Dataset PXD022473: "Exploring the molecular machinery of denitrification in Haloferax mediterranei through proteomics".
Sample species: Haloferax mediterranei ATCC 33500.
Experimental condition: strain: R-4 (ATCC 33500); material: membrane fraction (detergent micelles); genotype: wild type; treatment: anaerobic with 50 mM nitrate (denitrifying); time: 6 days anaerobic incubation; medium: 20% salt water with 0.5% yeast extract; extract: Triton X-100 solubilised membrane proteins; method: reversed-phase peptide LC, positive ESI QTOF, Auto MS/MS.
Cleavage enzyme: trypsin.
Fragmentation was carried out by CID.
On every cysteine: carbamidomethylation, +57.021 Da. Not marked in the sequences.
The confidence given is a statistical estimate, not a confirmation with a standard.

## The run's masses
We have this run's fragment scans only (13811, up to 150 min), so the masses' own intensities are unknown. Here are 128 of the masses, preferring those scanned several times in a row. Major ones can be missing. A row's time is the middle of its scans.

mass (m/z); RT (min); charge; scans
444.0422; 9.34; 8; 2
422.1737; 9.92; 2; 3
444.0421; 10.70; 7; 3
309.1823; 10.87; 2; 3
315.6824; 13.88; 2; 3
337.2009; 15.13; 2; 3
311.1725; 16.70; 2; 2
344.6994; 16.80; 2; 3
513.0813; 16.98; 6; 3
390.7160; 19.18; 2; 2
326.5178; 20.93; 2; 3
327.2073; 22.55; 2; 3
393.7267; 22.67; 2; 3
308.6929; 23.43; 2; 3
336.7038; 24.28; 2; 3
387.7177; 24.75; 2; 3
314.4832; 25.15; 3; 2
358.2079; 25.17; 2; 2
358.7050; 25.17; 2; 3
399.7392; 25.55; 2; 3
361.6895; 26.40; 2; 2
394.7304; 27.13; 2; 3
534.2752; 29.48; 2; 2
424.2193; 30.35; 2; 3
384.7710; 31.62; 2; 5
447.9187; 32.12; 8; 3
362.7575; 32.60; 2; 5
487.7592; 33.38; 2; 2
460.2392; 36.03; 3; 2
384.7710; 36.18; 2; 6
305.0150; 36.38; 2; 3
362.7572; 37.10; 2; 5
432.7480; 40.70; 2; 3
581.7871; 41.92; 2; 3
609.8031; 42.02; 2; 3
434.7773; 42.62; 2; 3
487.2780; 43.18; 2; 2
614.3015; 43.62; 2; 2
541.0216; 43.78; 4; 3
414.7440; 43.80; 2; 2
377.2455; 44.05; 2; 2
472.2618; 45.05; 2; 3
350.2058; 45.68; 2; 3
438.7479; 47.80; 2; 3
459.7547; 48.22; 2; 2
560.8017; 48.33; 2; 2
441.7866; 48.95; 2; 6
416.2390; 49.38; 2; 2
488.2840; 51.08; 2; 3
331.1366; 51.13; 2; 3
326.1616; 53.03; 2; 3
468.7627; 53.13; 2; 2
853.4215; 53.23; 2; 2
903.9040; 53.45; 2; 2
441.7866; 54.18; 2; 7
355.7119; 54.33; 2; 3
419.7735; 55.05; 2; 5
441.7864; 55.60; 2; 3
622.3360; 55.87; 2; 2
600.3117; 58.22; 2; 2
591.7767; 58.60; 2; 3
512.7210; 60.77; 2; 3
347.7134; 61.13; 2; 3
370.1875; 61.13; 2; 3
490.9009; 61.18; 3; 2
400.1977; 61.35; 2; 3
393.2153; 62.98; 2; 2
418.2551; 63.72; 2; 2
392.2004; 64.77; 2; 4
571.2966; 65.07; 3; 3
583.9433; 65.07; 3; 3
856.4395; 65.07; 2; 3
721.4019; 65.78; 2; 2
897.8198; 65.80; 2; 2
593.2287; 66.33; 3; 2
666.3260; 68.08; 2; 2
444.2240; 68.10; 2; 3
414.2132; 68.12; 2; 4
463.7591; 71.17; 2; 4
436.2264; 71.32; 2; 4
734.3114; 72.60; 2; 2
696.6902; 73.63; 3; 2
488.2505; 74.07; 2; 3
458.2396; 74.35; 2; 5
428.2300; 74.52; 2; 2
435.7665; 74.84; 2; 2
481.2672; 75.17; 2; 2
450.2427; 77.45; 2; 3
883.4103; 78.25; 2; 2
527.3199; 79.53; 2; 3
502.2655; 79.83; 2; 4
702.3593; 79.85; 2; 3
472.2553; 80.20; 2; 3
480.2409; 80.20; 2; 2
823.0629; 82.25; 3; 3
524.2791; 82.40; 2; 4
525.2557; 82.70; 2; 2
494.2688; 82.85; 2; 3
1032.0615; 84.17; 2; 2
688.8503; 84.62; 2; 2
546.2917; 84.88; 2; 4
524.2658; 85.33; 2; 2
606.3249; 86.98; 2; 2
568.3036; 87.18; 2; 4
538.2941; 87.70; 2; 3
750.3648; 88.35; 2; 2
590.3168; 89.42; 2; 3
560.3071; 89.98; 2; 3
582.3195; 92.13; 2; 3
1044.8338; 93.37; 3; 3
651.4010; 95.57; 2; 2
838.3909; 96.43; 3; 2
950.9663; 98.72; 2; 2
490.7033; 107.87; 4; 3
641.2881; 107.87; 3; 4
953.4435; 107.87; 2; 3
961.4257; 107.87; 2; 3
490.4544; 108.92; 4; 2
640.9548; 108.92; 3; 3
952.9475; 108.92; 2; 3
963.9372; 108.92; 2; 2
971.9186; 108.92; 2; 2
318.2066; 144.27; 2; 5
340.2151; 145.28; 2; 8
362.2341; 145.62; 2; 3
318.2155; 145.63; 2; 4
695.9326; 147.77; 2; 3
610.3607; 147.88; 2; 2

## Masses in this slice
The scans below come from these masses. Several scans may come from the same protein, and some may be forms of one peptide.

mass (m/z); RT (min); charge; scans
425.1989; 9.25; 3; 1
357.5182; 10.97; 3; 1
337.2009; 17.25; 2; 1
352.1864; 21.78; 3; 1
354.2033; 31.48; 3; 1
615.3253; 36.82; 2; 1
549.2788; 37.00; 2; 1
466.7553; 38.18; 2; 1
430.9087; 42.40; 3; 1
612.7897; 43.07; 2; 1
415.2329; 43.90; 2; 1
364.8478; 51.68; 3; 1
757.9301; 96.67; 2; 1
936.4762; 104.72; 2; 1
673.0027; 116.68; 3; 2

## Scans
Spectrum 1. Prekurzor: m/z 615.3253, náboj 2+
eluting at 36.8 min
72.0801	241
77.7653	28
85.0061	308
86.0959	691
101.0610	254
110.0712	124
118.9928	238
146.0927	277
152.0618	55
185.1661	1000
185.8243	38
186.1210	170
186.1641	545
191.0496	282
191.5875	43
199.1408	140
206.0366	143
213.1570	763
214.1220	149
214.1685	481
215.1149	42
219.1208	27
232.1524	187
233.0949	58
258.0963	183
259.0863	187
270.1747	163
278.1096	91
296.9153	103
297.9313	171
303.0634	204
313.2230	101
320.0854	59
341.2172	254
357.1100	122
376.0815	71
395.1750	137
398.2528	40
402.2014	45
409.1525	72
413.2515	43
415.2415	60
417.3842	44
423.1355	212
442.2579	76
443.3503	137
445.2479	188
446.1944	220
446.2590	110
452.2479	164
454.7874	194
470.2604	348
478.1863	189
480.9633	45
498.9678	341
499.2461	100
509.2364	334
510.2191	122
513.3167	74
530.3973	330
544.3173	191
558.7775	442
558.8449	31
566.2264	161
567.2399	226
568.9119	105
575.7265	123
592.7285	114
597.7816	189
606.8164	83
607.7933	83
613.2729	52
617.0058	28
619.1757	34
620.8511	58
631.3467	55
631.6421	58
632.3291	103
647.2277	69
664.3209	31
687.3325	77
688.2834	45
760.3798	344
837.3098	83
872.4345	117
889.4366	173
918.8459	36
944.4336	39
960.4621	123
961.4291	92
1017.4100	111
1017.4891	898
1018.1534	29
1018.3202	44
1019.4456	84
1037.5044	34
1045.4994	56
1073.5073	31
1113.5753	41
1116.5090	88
Match: LVGAEESVNVGR (prob. 99%)
From: Poly(3-hydroxyalkanoate) polymerase subunit PhaC (phaC3, I3RBD8)
Assigned peaks:
y_4	445.2479
y_5	544.3173
y_6	631.3467
y_7	760.3798
y_8	889.4366
y_9	960.4621
y_10	1017.4891
y_11++	558.7775
b_2	213.1570
b_3	270.1747
b_4	341.2172
b_5	470.2604
y_2-NH3	215.1149
b_5-H2O	452.2479
b_11-H2O	1037.5044
a_2	185.1661
a_4	313.2230
precursor-NH3++	606.8164
immonium V	72.0801
immonium L/I	86.0959

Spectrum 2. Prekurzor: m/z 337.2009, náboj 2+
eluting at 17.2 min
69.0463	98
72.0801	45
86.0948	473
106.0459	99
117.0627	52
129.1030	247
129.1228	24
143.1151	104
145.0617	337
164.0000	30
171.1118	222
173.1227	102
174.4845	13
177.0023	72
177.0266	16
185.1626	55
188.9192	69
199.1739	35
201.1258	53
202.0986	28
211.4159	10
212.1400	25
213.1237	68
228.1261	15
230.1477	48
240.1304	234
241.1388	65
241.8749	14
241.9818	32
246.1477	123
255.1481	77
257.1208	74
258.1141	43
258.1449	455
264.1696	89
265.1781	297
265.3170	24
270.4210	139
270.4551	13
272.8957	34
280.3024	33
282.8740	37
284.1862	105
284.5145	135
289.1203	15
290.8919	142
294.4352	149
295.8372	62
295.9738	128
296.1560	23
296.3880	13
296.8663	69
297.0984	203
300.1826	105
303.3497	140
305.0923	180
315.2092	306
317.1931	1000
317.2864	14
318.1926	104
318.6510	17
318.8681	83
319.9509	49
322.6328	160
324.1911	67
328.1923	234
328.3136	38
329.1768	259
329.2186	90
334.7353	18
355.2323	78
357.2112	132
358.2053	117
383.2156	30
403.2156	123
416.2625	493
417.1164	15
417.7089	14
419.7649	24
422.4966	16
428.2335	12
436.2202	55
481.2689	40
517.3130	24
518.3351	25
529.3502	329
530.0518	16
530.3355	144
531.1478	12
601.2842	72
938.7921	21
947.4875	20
Match: GSLVAAR (prob. 50%); else other (prob. 50%)
From: Actin-like protein N-terminal domain-containing protein (HFX_2114, I3R6E5), if the peptide is right
Assigned peaks:
y_3	317.1931
y_4	416.2625
y_5	529.3502
y_5++	265.1781
b_2	145.0617
b_3	258.1449
b_4	357.2112
y_6-NH3++	300.1826
b_3-H2O	240.1304
b_6-H2O	481.2689
a_3	230.1477
a_4	329.2186
precursor-H2O++	328.1923
int. VA	171.1118
int. SL	201.1258
int. LVAA	355.2323
immonium V	72.0801
immonium L/I	86.0948

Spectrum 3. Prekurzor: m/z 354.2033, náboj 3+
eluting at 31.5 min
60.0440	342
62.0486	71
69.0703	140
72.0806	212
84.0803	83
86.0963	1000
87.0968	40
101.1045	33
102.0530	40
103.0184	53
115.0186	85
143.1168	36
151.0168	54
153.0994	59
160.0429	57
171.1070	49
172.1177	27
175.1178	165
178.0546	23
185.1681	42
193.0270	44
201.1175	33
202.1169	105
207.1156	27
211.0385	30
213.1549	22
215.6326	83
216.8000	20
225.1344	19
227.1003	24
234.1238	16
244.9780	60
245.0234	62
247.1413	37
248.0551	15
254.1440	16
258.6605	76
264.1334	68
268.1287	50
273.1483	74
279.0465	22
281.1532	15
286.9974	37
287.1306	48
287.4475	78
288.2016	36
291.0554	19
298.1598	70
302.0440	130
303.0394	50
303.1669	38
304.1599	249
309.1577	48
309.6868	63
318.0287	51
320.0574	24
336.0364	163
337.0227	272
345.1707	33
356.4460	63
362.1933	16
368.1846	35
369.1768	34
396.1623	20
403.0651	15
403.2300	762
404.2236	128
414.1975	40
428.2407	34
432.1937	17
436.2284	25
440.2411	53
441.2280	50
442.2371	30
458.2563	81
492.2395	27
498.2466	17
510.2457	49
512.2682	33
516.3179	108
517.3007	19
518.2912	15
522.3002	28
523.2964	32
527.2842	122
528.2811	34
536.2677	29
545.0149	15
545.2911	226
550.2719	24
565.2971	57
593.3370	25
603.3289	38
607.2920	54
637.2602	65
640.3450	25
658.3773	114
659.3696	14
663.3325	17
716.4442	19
Match: KSEISIVER (prob. 98%)
From: Small ribosomal subunit protein uS7 (rps7, I3R1G8)
Assigned peaks:
y_1	175.1178
y_2	304.1599
y_3	403.2300
y_3++	202.1169
y_4	516.3179
y_4++	258.6605
y_6	716.4442
b_3	345.1707
b_4	458.2563
b_5	545.2911
b_5++	273.1483
b_6	658.3773
y_2-NH3	287.1306
b_4-NH3	441.2280
b_5-H2O	527.2842
immonium S	60.0440
immonium V	72.0806
immonium K-NH3	84.0803
immonium L/I	86.0963
immonium E	102.0530

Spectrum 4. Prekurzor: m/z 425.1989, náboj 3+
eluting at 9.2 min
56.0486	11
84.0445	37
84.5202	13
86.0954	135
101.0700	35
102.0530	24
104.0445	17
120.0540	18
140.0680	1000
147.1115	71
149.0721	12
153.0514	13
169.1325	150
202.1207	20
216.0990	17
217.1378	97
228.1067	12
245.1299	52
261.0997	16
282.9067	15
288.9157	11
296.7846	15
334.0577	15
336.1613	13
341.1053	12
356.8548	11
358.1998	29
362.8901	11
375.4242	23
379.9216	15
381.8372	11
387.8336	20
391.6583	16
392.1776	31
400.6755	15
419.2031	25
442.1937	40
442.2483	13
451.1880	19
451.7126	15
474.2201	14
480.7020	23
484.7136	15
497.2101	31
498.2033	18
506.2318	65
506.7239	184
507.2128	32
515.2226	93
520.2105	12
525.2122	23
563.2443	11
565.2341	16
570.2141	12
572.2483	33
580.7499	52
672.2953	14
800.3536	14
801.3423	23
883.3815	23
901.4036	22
Match: LMQTEDNTGHK (prob. 99%)
From: Small ribosomal subunit protein uS7 (rps7, I3R1G8)
Assigned peaks:
y_1	147.1115
y_4	442.2483
y_6++	336.1613
y_7	800.3536
y_7++	400.6755
y_8	901.4036
y_10++	580.7499
b_2	245.1299
y_8-H2O	883.3815
y_8-H2O++	442.1937
y_9-H2O++	506.2318
y_9-NH3++	506.7239
y_10-NH3++	572.2483
a_2	217.1378
precursor-H2O+++	419.2031
immonium E-H2O	84.0445
immonium L/I	86.0954
immonium Q	101.0700

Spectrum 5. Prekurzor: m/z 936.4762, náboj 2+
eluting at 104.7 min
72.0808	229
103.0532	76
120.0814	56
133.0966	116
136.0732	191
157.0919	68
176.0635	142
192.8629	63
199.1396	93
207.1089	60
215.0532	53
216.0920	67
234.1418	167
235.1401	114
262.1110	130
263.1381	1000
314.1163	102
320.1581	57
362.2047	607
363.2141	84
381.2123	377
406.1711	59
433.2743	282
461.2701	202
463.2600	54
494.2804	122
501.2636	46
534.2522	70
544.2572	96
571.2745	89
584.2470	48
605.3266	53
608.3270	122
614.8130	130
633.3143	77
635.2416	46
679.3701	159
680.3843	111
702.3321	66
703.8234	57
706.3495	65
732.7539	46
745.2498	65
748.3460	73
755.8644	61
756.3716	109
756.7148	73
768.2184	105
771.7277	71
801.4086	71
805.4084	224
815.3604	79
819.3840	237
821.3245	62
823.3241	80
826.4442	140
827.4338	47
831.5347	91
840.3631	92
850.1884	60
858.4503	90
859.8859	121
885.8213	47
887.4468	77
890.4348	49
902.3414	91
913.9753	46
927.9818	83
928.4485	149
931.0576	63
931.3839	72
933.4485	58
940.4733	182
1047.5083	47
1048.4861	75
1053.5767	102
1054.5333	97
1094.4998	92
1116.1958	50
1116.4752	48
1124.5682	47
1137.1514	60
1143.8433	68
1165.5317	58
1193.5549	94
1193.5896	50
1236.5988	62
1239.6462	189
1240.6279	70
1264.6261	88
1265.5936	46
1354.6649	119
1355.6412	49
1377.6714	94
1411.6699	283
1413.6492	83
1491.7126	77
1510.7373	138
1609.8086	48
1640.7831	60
Match: VYVVGDDALNFANIFSK (prob. 99%)
From: Actin-like protein N-terminal domain-containing protein (HFX_2114, I3R6E5)
Assigned peaks:
y_2	234.1418
y_3	381.2123
y_5	608.3270
y_6	679.3701
y_7	826.4442
y_8	940.4733
y_9	1053.5767
y_11	1239.6462
y_12	1354.6649
y_13	1411.6699
y_13++	706.3495
y_14	1510.7373
y_14++	755.8644
y_15	1609.8086
y_15++	805.4084
b_2	263.1381
b_3	362.2047
b_4	461.2701
b_6	633.3143
b_7	748.3460
b_8	819.3840
b_11	1193.5896
b_12	1264.6261
b_14	1491.7126
a_2	235.1401
a_6	605.3266
precursor-NH3++	927.9818
immonium V	72.0808
immonium F	120.0814
immonium Y	136.0732
y_14++ isotope	756.3716

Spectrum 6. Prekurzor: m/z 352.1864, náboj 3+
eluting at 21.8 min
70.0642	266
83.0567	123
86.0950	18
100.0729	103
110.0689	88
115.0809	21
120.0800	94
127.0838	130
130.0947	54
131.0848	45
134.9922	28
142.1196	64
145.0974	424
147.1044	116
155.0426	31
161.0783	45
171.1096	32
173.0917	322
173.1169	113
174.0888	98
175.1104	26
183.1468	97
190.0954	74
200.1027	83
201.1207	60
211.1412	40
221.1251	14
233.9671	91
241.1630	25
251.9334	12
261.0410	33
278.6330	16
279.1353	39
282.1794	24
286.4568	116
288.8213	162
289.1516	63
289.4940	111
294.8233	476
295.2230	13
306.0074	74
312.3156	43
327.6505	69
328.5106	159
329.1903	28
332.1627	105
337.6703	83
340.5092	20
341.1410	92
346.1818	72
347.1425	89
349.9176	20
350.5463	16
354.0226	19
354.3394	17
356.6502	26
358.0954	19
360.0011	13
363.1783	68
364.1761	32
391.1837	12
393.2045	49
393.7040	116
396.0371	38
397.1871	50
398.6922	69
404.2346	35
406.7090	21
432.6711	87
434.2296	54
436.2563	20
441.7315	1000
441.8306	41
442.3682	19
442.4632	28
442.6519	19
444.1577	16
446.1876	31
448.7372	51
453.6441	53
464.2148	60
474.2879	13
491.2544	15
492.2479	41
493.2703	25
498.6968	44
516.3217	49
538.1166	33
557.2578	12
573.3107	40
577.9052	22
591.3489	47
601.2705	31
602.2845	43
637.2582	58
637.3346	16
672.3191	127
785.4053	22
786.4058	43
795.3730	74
Match: ATPIAHTMGR (prob. 85%); else other (prob. 15%)
From: Small ribosomal subunit protein uS7 (rps7, I3R1G8)
Assigned peaks:
y_3	363.1783
y_6	672.3191
y_7	785.4053
y_7++	393.2045
y_8++	441.7315
y_8+++	294.8233
b_2	173.0917
b_5-H2O	436.2563
b_6-H2O	573.3107
a_2	145.0974
precursor-H2O+++	346.1818
int. PIA	282.1794
immonium P	70.0642
immonium L/I	86.0950
immonium H	110.0689

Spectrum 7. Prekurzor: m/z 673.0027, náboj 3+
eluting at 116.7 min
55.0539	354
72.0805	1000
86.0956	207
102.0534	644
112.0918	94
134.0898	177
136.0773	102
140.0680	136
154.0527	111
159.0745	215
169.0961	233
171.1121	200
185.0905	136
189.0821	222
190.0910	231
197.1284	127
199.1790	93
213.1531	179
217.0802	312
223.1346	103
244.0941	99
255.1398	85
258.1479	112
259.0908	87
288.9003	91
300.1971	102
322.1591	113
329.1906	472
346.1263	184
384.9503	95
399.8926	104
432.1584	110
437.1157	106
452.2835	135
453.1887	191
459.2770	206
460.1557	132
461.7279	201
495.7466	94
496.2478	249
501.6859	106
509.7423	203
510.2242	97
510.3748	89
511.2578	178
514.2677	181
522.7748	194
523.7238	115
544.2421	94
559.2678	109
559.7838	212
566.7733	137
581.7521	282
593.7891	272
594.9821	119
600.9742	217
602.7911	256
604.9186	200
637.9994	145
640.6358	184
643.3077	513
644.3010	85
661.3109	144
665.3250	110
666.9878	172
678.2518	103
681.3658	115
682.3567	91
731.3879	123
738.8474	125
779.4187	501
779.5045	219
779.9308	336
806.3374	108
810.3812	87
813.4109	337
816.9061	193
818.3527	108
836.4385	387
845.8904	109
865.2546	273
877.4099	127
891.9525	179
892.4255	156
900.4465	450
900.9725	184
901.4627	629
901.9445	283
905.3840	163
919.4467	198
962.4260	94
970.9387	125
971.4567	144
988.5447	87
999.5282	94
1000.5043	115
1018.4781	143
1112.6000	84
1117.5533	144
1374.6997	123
Match: no reliable match

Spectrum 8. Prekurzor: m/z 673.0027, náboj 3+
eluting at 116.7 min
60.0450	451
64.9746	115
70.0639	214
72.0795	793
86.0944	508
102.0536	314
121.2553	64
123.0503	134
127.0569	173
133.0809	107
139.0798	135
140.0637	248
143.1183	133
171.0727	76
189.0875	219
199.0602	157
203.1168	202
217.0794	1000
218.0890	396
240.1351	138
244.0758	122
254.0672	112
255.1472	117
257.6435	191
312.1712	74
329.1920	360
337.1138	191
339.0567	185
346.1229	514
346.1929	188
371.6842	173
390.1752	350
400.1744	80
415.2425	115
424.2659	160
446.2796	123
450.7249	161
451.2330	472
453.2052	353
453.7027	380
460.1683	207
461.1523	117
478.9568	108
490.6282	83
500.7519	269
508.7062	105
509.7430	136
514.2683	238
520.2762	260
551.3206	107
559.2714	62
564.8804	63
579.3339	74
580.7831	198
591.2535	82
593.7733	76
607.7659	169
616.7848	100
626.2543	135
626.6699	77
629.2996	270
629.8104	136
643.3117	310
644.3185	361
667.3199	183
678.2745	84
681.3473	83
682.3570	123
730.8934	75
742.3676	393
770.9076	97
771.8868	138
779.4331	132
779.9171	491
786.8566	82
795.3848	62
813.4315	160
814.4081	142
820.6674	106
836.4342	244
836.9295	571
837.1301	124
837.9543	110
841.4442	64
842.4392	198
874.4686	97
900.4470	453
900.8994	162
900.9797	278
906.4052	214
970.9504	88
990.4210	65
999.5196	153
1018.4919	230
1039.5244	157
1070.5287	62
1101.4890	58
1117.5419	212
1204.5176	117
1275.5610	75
Match: unknown

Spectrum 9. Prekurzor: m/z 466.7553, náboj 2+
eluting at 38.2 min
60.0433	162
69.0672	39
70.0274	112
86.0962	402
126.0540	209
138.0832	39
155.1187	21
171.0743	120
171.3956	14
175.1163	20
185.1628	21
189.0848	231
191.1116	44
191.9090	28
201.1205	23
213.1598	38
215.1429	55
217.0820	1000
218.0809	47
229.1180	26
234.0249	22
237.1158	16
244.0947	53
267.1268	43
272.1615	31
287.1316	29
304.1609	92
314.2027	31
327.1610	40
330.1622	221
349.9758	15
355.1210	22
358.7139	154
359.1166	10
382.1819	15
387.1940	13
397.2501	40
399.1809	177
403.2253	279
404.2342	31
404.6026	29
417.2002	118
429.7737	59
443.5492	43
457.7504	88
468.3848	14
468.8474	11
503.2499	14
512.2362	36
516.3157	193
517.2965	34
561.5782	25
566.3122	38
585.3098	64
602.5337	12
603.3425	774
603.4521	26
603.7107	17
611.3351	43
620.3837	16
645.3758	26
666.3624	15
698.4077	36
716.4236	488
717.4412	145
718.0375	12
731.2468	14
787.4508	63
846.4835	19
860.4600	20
Against scan 3, this peptide measures about 128.09 Da lighter. The peaks in common include scan 3's y_1, y_2, y_3 and y_4. Moved by the same mass: scan 3's b_3 to 217.0820 (b_2 here), b_4 to 330.1622 (b_3 here), b_5 to 417.2002 (b_4 here).
Match: SEISIVER (prob. 99%)
From: Small ribosomal subunit protein uS7 (rps7, I3R1G8)
Assigned peaks:
y_1	175.1163
y_2	304.1609
y_3	403.2253
y_4	516.3157
y_5	603.3425
y_6	716.4236
y_6++	358.7139
b_2	217.0820
b_3	330.1622
b_4	417.2002
y_2-NH3	287.1316
y_6-H2O	698.4077
b_4-H2O	399.1809
b_6-H2O	611.3351
a_1	60.0433
a_2	189.0848
precursor-H2O++	457.7504
int. IV-CO	185.1628
int. IS	201.1205
int. IV	213.1598
int. VE	229.1180
int. ISI	314.2027
immonium L/I	86.0962

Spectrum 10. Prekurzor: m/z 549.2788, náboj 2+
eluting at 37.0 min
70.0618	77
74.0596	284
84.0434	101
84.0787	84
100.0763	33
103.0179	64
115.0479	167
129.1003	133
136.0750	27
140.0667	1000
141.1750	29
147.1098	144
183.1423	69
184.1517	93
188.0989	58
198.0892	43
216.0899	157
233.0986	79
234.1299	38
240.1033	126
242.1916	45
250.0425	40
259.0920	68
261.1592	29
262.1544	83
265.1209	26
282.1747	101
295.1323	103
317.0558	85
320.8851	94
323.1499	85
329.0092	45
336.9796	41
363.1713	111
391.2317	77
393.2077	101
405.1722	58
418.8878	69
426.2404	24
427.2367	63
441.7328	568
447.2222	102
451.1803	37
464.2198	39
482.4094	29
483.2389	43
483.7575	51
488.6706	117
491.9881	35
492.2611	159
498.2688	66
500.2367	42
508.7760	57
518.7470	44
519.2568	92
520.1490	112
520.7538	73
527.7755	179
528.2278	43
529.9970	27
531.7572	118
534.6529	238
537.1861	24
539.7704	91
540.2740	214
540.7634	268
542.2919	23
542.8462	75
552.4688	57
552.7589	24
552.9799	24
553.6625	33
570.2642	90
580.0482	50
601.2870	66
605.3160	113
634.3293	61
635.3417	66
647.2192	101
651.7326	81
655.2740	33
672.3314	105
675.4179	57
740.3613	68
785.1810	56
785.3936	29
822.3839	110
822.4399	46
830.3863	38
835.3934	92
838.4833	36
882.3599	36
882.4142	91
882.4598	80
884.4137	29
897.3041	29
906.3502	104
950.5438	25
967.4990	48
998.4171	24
Compared with scan 6, this peptide measures about 43.01 Da heavier. Shared peaks include that scan's y_6, y_7, y_7++ and y_8++.
Match: [Carbamyl]-ATPIAHTMGR (prob. 85%); else other (prob. 15%)
From: Small ribosomal subunit protein uS7 (rps7, I3R1G8)
Assigned peaks:
y_4	464.2198
y_5	601.2870
y_6	672.3314
y_7	785.3936
y_7++	393.2077
y_8	882.4598
y_8++	441.7328
y_9++	492.2611
b_1	115.0479
b_4	426.2404
b_6	634.3293
b_2-H2O	198.0892
precursor-H2O++	540.2740
precursor-NH3++	540.7634
immonium T	74.0596

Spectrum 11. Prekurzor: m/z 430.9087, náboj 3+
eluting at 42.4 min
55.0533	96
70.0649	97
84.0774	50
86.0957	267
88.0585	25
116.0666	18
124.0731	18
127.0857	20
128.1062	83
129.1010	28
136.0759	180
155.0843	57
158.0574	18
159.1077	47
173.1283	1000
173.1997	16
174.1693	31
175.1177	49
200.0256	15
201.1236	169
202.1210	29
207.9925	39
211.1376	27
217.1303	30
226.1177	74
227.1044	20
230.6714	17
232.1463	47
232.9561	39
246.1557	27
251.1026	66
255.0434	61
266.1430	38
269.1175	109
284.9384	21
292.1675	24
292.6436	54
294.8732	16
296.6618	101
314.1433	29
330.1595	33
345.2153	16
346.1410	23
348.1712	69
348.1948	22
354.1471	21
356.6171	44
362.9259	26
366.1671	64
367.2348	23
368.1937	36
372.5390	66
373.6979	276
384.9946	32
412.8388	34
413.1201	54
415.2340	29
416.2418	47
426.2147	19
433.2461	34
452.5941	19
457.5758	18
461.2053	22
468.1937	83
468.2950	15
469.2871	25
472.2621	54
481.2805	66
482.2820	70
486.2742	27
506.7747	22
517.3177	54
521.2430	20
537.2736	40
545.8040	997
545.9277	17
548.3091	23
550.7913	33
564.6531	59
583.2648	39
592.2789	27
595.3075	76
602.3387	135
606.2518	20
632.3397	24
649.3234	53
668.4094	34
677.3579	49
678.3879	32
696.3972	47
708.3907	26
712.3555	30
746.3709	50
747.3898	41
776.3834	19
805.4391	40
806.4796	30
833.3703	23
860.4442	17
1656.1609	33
Match: SIERPLYSVAR (prob. 99%)
From: Actin-like protein N-terminal domain-containing protein (HFX_2114, I3R6E5)
Assigned peaks:
y_1	175.1177
y_2	246.1557
y_6	708.3907
y_8++	481.2805
y_9++	545.8040
y_10++	602.3387
b_2	201.1236
b_3	330.1595
b_4	486.2742
b_5++	292.1675
b_6	696.3972
y_4-NH3	415.2340
b_6-H2O	678.3879
a_2	173.1283
a_6	668.4094
int. YS	251.1026
immonium P	70.0649
immonium L/I	86.0957
immonium Y	136.0759

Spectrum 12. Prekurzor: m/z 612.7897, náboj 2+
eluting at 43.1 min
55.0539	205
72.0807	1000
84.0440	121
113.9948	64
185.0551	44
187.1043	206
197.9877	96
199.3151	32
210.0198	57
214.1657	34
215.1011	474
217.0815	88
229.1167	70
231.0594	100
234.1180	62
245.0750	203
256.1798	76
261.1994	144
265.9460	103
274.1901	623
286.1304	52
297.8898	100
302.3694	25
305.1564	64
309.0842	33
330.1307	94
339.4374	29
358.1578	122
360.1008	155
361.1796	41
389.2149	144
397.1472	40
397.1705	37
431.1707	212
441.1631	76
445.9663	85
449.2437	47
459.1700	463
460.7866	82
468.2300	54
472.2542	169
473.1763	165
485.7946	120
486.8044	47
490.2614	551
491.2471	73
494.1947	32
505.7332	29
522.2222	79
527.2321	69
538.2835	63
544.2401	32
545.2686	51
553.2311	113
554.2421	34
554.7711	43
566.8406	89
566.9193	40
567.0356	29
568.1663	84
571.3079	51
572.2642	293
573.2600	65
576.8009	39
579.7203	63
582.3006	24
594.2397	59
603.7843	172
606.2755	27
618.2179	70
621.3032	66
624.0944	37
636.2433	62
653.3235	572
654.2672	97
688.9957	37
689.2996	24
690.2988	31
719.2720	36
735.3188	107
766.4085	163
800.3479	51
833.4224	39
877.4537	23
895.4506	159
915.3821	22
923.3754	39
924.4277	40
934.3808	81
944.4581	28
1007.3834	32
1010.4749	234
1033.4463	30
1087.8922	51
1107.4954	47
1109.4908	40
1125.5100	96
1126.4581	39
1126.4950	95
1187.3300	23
Match: VDDELYTDVR (prob. 99%)
From: Bifunctional protein GlmU (C439_12519, M0IVG1)
Assigned peaks:
y_2	274.1901
y_3	389.2149
y_4	490.2614
y_5	653.3235
y_6	766.4085
y_7	895.4506
y_8	1010.4749
y_8++	505.7332
y_9	1125.5100
b_2	215.1011
b_3	330.1307
b_4	459.1700
b_5	572.2642
b_6	735.3188
y_4-H2O	472.2542
y_7-H2O	877.4537
y_9-H2O	1107.4954
b_4-H2O	441.1631
b_5-H2O	554.2421
a_2	187.1043
precursor-H2O++	603.7843
int. TD	217.0815
int. DD	231.0594
int. DE	245.0750
int. DEL	358.1578
int. DDE	360.1008
immonium V	72.0807
immonium E-H2O	84.0440

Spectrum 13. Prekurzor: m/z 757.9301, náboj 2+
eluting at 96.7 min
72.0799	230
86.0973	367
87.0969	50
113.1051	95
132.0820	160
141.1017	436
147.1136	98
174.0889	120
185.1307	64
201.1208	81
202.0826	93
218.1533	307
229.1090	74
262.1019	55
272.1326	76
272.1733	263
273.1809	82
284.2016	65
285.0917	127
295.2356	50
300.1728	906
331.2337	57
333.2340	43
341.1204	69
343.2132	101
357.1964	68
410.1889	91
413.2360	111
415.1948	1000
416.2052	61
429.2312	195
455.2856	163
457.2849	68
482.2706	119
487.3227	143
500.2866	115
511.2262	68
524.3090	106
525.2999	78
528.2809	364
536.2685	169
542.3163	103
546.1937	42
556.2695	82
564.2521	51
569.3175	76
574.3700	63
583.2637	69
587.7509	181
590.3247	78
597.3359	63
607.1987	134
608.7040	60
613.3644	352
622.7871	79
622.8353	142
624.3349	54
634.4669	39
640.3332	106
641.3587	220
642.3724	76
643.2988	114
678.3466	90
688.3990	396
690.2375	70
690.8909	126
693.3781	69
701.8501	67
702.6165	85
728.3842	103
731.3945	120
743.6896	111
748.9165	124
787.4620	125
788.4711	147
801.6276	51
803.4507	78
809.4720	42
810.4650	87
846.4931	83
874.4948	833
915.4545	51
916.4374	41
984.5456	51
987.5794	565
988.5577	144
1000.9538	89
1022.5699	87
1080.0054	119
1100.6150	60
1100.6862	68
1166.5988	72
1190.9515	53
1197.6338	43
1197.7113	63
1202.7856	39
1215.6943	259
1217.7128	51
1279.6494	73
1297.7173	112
Match: LWDLLSVNSGVLAK (prob. 99%)
From: Bifunctional protein GlmU (C439_12519, M0IVG1)
Assigned peaks:
y_1	147.1136
y_2	218.1533
y_3	331.2337
y_5	487.3227
y_7	688.3990
y_8	787.4620
y_9	874.4948
y_10	987.5794
y_11	1100.6862
y_12	1215.6943
b_2	300.1728
b_3	415.1948
b_4	528.2809
b_5	641.3587
b_6	728.3842
b_12	1297.7173
y_2-NH3	201.1208
y_11-NH3++	542.3163
b_11-H2O	1166.5988
a_2	272.1733
a_4	500.2866
precursor-H2O++	748.9165
int. NS-CO	174.0889
int. NS	202.0826
int. DLLS	429.2312
immonium V	72.0799
immonium L/I	86.0973

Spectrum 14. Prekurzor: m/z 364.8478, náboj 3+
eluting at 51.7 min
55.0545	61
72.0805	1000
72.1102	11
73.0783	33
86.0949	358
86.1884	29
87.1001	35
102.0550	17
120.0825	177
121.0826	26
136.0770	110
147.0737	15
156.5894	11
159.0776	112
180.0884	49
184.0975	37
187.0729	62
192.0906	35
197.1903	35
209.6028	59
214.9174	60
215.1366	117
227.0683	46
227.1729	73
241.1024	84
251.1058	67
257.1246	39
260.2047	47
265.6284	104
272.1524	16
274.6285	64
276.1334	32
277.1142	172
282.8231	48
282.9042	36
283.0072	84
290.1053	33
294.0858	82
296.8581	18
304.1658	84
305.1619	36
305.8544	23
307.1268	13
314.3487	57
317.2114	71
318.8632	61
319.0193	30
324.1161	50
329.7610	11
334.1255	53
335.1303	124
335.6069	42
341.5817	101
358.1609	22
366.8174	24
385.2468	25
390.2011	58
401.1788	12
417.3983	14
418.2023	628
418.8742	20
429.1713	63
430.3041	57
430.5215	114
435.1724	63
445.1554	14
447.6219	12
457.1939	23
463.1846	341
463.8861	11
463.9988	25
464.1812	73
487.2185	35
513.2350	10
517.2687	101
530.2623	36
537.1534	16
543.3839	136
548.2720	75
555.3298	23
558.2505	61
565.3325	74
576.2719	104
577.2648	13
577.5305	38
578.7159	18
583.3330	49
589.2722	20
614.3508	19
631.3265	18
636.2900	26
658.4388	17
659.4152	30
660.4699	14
Match: DAFEIVNER (prob. 85%); else other (prob. 15%)
From: Small ribosomal subunit protein uS7 (rps7, I3R1G8)
Assigned peaks:
y_2	304.1658
y_3	418.2023
y_3++	209.6028
y_4	517.2687
b_2	187.0729
b_4	463.1846
b_5	576.2719
y_3-NH3	401.1788
b_5-H2O	558.2505
a_2	159.0776
a_5	548.2720
int. FEI	390.2011
immonium V	72.0805
immonium L/I	86.0949
immonium E	102.0550
immonium F	120.0825

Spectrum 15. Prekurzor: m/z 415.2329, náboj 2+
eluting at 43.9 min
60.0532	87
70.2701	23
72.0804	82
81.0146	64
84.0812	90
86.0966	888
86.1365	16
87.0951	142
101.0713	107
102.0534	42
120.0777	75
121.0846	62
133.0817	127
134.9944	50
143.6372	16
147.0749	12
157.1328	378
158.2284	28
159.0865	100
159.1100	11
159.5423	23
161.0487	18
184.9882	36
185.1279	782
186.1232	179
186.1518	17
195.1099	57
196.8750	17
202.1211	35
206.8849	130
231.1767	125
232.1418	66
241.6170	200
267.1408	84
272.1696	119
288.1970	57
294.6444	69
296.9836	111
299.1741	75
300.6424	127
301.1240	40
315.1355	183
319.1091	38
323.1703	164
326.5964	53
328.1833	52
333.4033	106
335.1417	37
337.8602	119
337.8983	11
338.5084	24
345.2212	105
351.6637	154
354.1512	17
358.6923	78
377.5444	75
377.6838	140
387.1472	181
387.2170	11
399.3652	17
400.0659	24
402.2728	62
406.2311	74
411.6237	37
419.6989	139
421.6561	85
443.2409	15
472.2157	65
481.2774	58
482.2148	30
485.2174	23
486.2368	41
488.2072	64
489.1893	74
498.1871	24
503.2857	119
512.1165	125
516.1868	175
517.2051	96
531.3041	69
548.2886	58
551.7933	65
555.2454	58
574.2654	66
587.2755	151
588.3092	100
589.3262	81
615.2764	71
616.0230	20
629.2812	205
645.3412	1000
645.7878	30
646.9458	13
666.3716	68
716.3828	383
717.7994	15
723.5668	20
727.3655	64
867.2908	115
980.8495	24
Match: LAGGWIGR (prob. 85%); else other (prob. 15%)
From: Poly(3-hydroxyalkanoate) polymerase subunit PhaC (phaC3, I3RBD8)
Assigned peaks:
y_2	232.1418
y_3	345.2212
y_4	531.3041
y_6	645.3412
y_7	716.3828
y_7++	358.6923
b_2	185.1279
b_4	299.1741
a_2	157.1328
precursor-H2O++	406.2311
immonium L/I	86.0966

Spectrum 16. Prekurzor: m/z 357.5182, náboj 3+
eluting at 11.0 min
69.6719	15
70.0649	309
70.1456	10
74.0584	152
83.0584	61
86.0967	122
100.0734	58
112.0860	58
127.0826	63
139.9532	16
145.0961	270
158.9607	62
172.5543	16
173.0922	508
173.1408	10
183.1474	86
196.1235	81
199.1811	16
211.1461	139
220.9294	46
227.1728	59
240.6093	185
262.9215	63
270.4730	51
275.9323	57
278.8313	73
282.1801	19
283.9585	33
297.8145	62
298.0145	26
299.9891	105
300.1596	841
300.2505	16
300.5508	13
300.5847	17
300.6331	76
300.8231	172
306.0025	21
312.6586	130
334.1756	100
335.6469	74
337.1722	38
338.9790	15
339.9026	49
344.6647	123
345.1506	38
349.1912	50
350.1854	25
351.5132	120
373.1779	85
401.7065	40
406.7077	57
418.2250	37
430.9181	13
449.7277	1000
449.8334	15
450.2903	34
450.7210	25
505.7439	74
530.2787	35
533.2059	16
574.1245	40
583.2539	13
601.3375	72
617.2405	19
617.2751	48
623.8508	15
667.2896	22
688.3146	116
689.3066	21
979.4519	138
Compared with scan 6, the neutral mass is about 16.00 Da heavier. Recurring here: that scan's b_2. Shifted by that mass, divided by the ion's charge: that scan's y_6 to 688.3146, y_8++ to 449.7277.
Match: ATPIAHTM[Oxidation]GR (prob. 65%); else other (prob. 35%)
From: Small ribosomal subunit protein uS7 (rps7, I3R1G8), if the peptide is right
Assigned peaks:
y_4++	240.6093
y_5	617.2751
y_6	688.3146
y_6++	344.6647
y_8++	449.7277
b_2	173.0922
y_5-NH3++	300.6331
a_2	145.0961
precursor-H2O+++	351.5132
int. PIA	282.1801
immonium P	70.0649
immonium T	74.0584
immonium L/I	86.0967
immonium R-NH3	112.0860

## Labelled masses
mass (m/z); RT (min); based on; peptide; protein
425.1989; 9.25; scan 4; LMQTEDNTGHK; rps7
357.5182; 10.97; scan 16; ATPIAHTM[Oxidation]GR (uncertain); rps7, if the peptide is right
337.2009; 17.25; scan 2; GSLVAAR (only a guess); Actin-like protein N-terminal domain-containing protein (I3R6E5), if the peptide is right
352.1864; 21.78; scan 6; ATPIAHTMGR; rps7
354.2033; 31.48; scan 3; KSEISIVER; rps7
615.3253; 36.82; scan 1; LVGAEESVNVGR; phaC3
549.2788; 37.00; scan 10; [Carbamyl]-ATPIAHTMGR; rps7
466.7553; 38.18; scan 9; SEISIVER; rps7
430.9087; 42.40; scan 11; SIERPLYSVAR; Actin-like protein N-terminal domain-containing protein (I3R6E5)
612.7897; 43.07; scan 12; VDDELYTDVR; Bifunctional protein GlmU (M0IVG1)
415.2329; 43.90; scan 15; LAGGWIGR; phaC3
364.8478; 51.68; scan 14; DAFEIVNER; rps7
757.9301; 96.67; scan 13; LWDLLSVNSGVLAK; Bifunctional protein GlmU (M0IVG1)
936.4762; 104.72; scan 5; VYVVGDDALNFANIFSK; Actin-like protein N-terminal domain-containing protein (I3R6E5)
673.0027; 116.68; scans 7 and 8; unknown; -

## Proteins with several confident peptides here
- Scans 1 and 15: 2 peptides of Poly(3-hydroxyalkanoate) polymerase subunit PhaC (phaC3, I3RBD8). These scans cover residues 529-536 and 540-551 of its 566 residues.
- Scans 3, 4, 6, 9, 10 and 14: 5 peptides of Small ribosomal subunit protein uS7 (rps7, I3R1G8). These scans cover residues 46-55, 63-71, 76-86 and 95-103 of its 204 residues. Scan 16 may belong here too.
- Scans 5 and 11: 2 peptides of Actin-like protein N-terminal domain-containing protein (HFX_2114, I3R6E5). These scans cover residues 58-74 and 305-315 of its 382 residues. Scan 2 may belong here too.
- Scans 12 and 13: 2 peptides of Bifunctional protein GlmU (C439_12519, M0IVG1). These scans cover residues 221-234 and 330-339 of its 387 residues.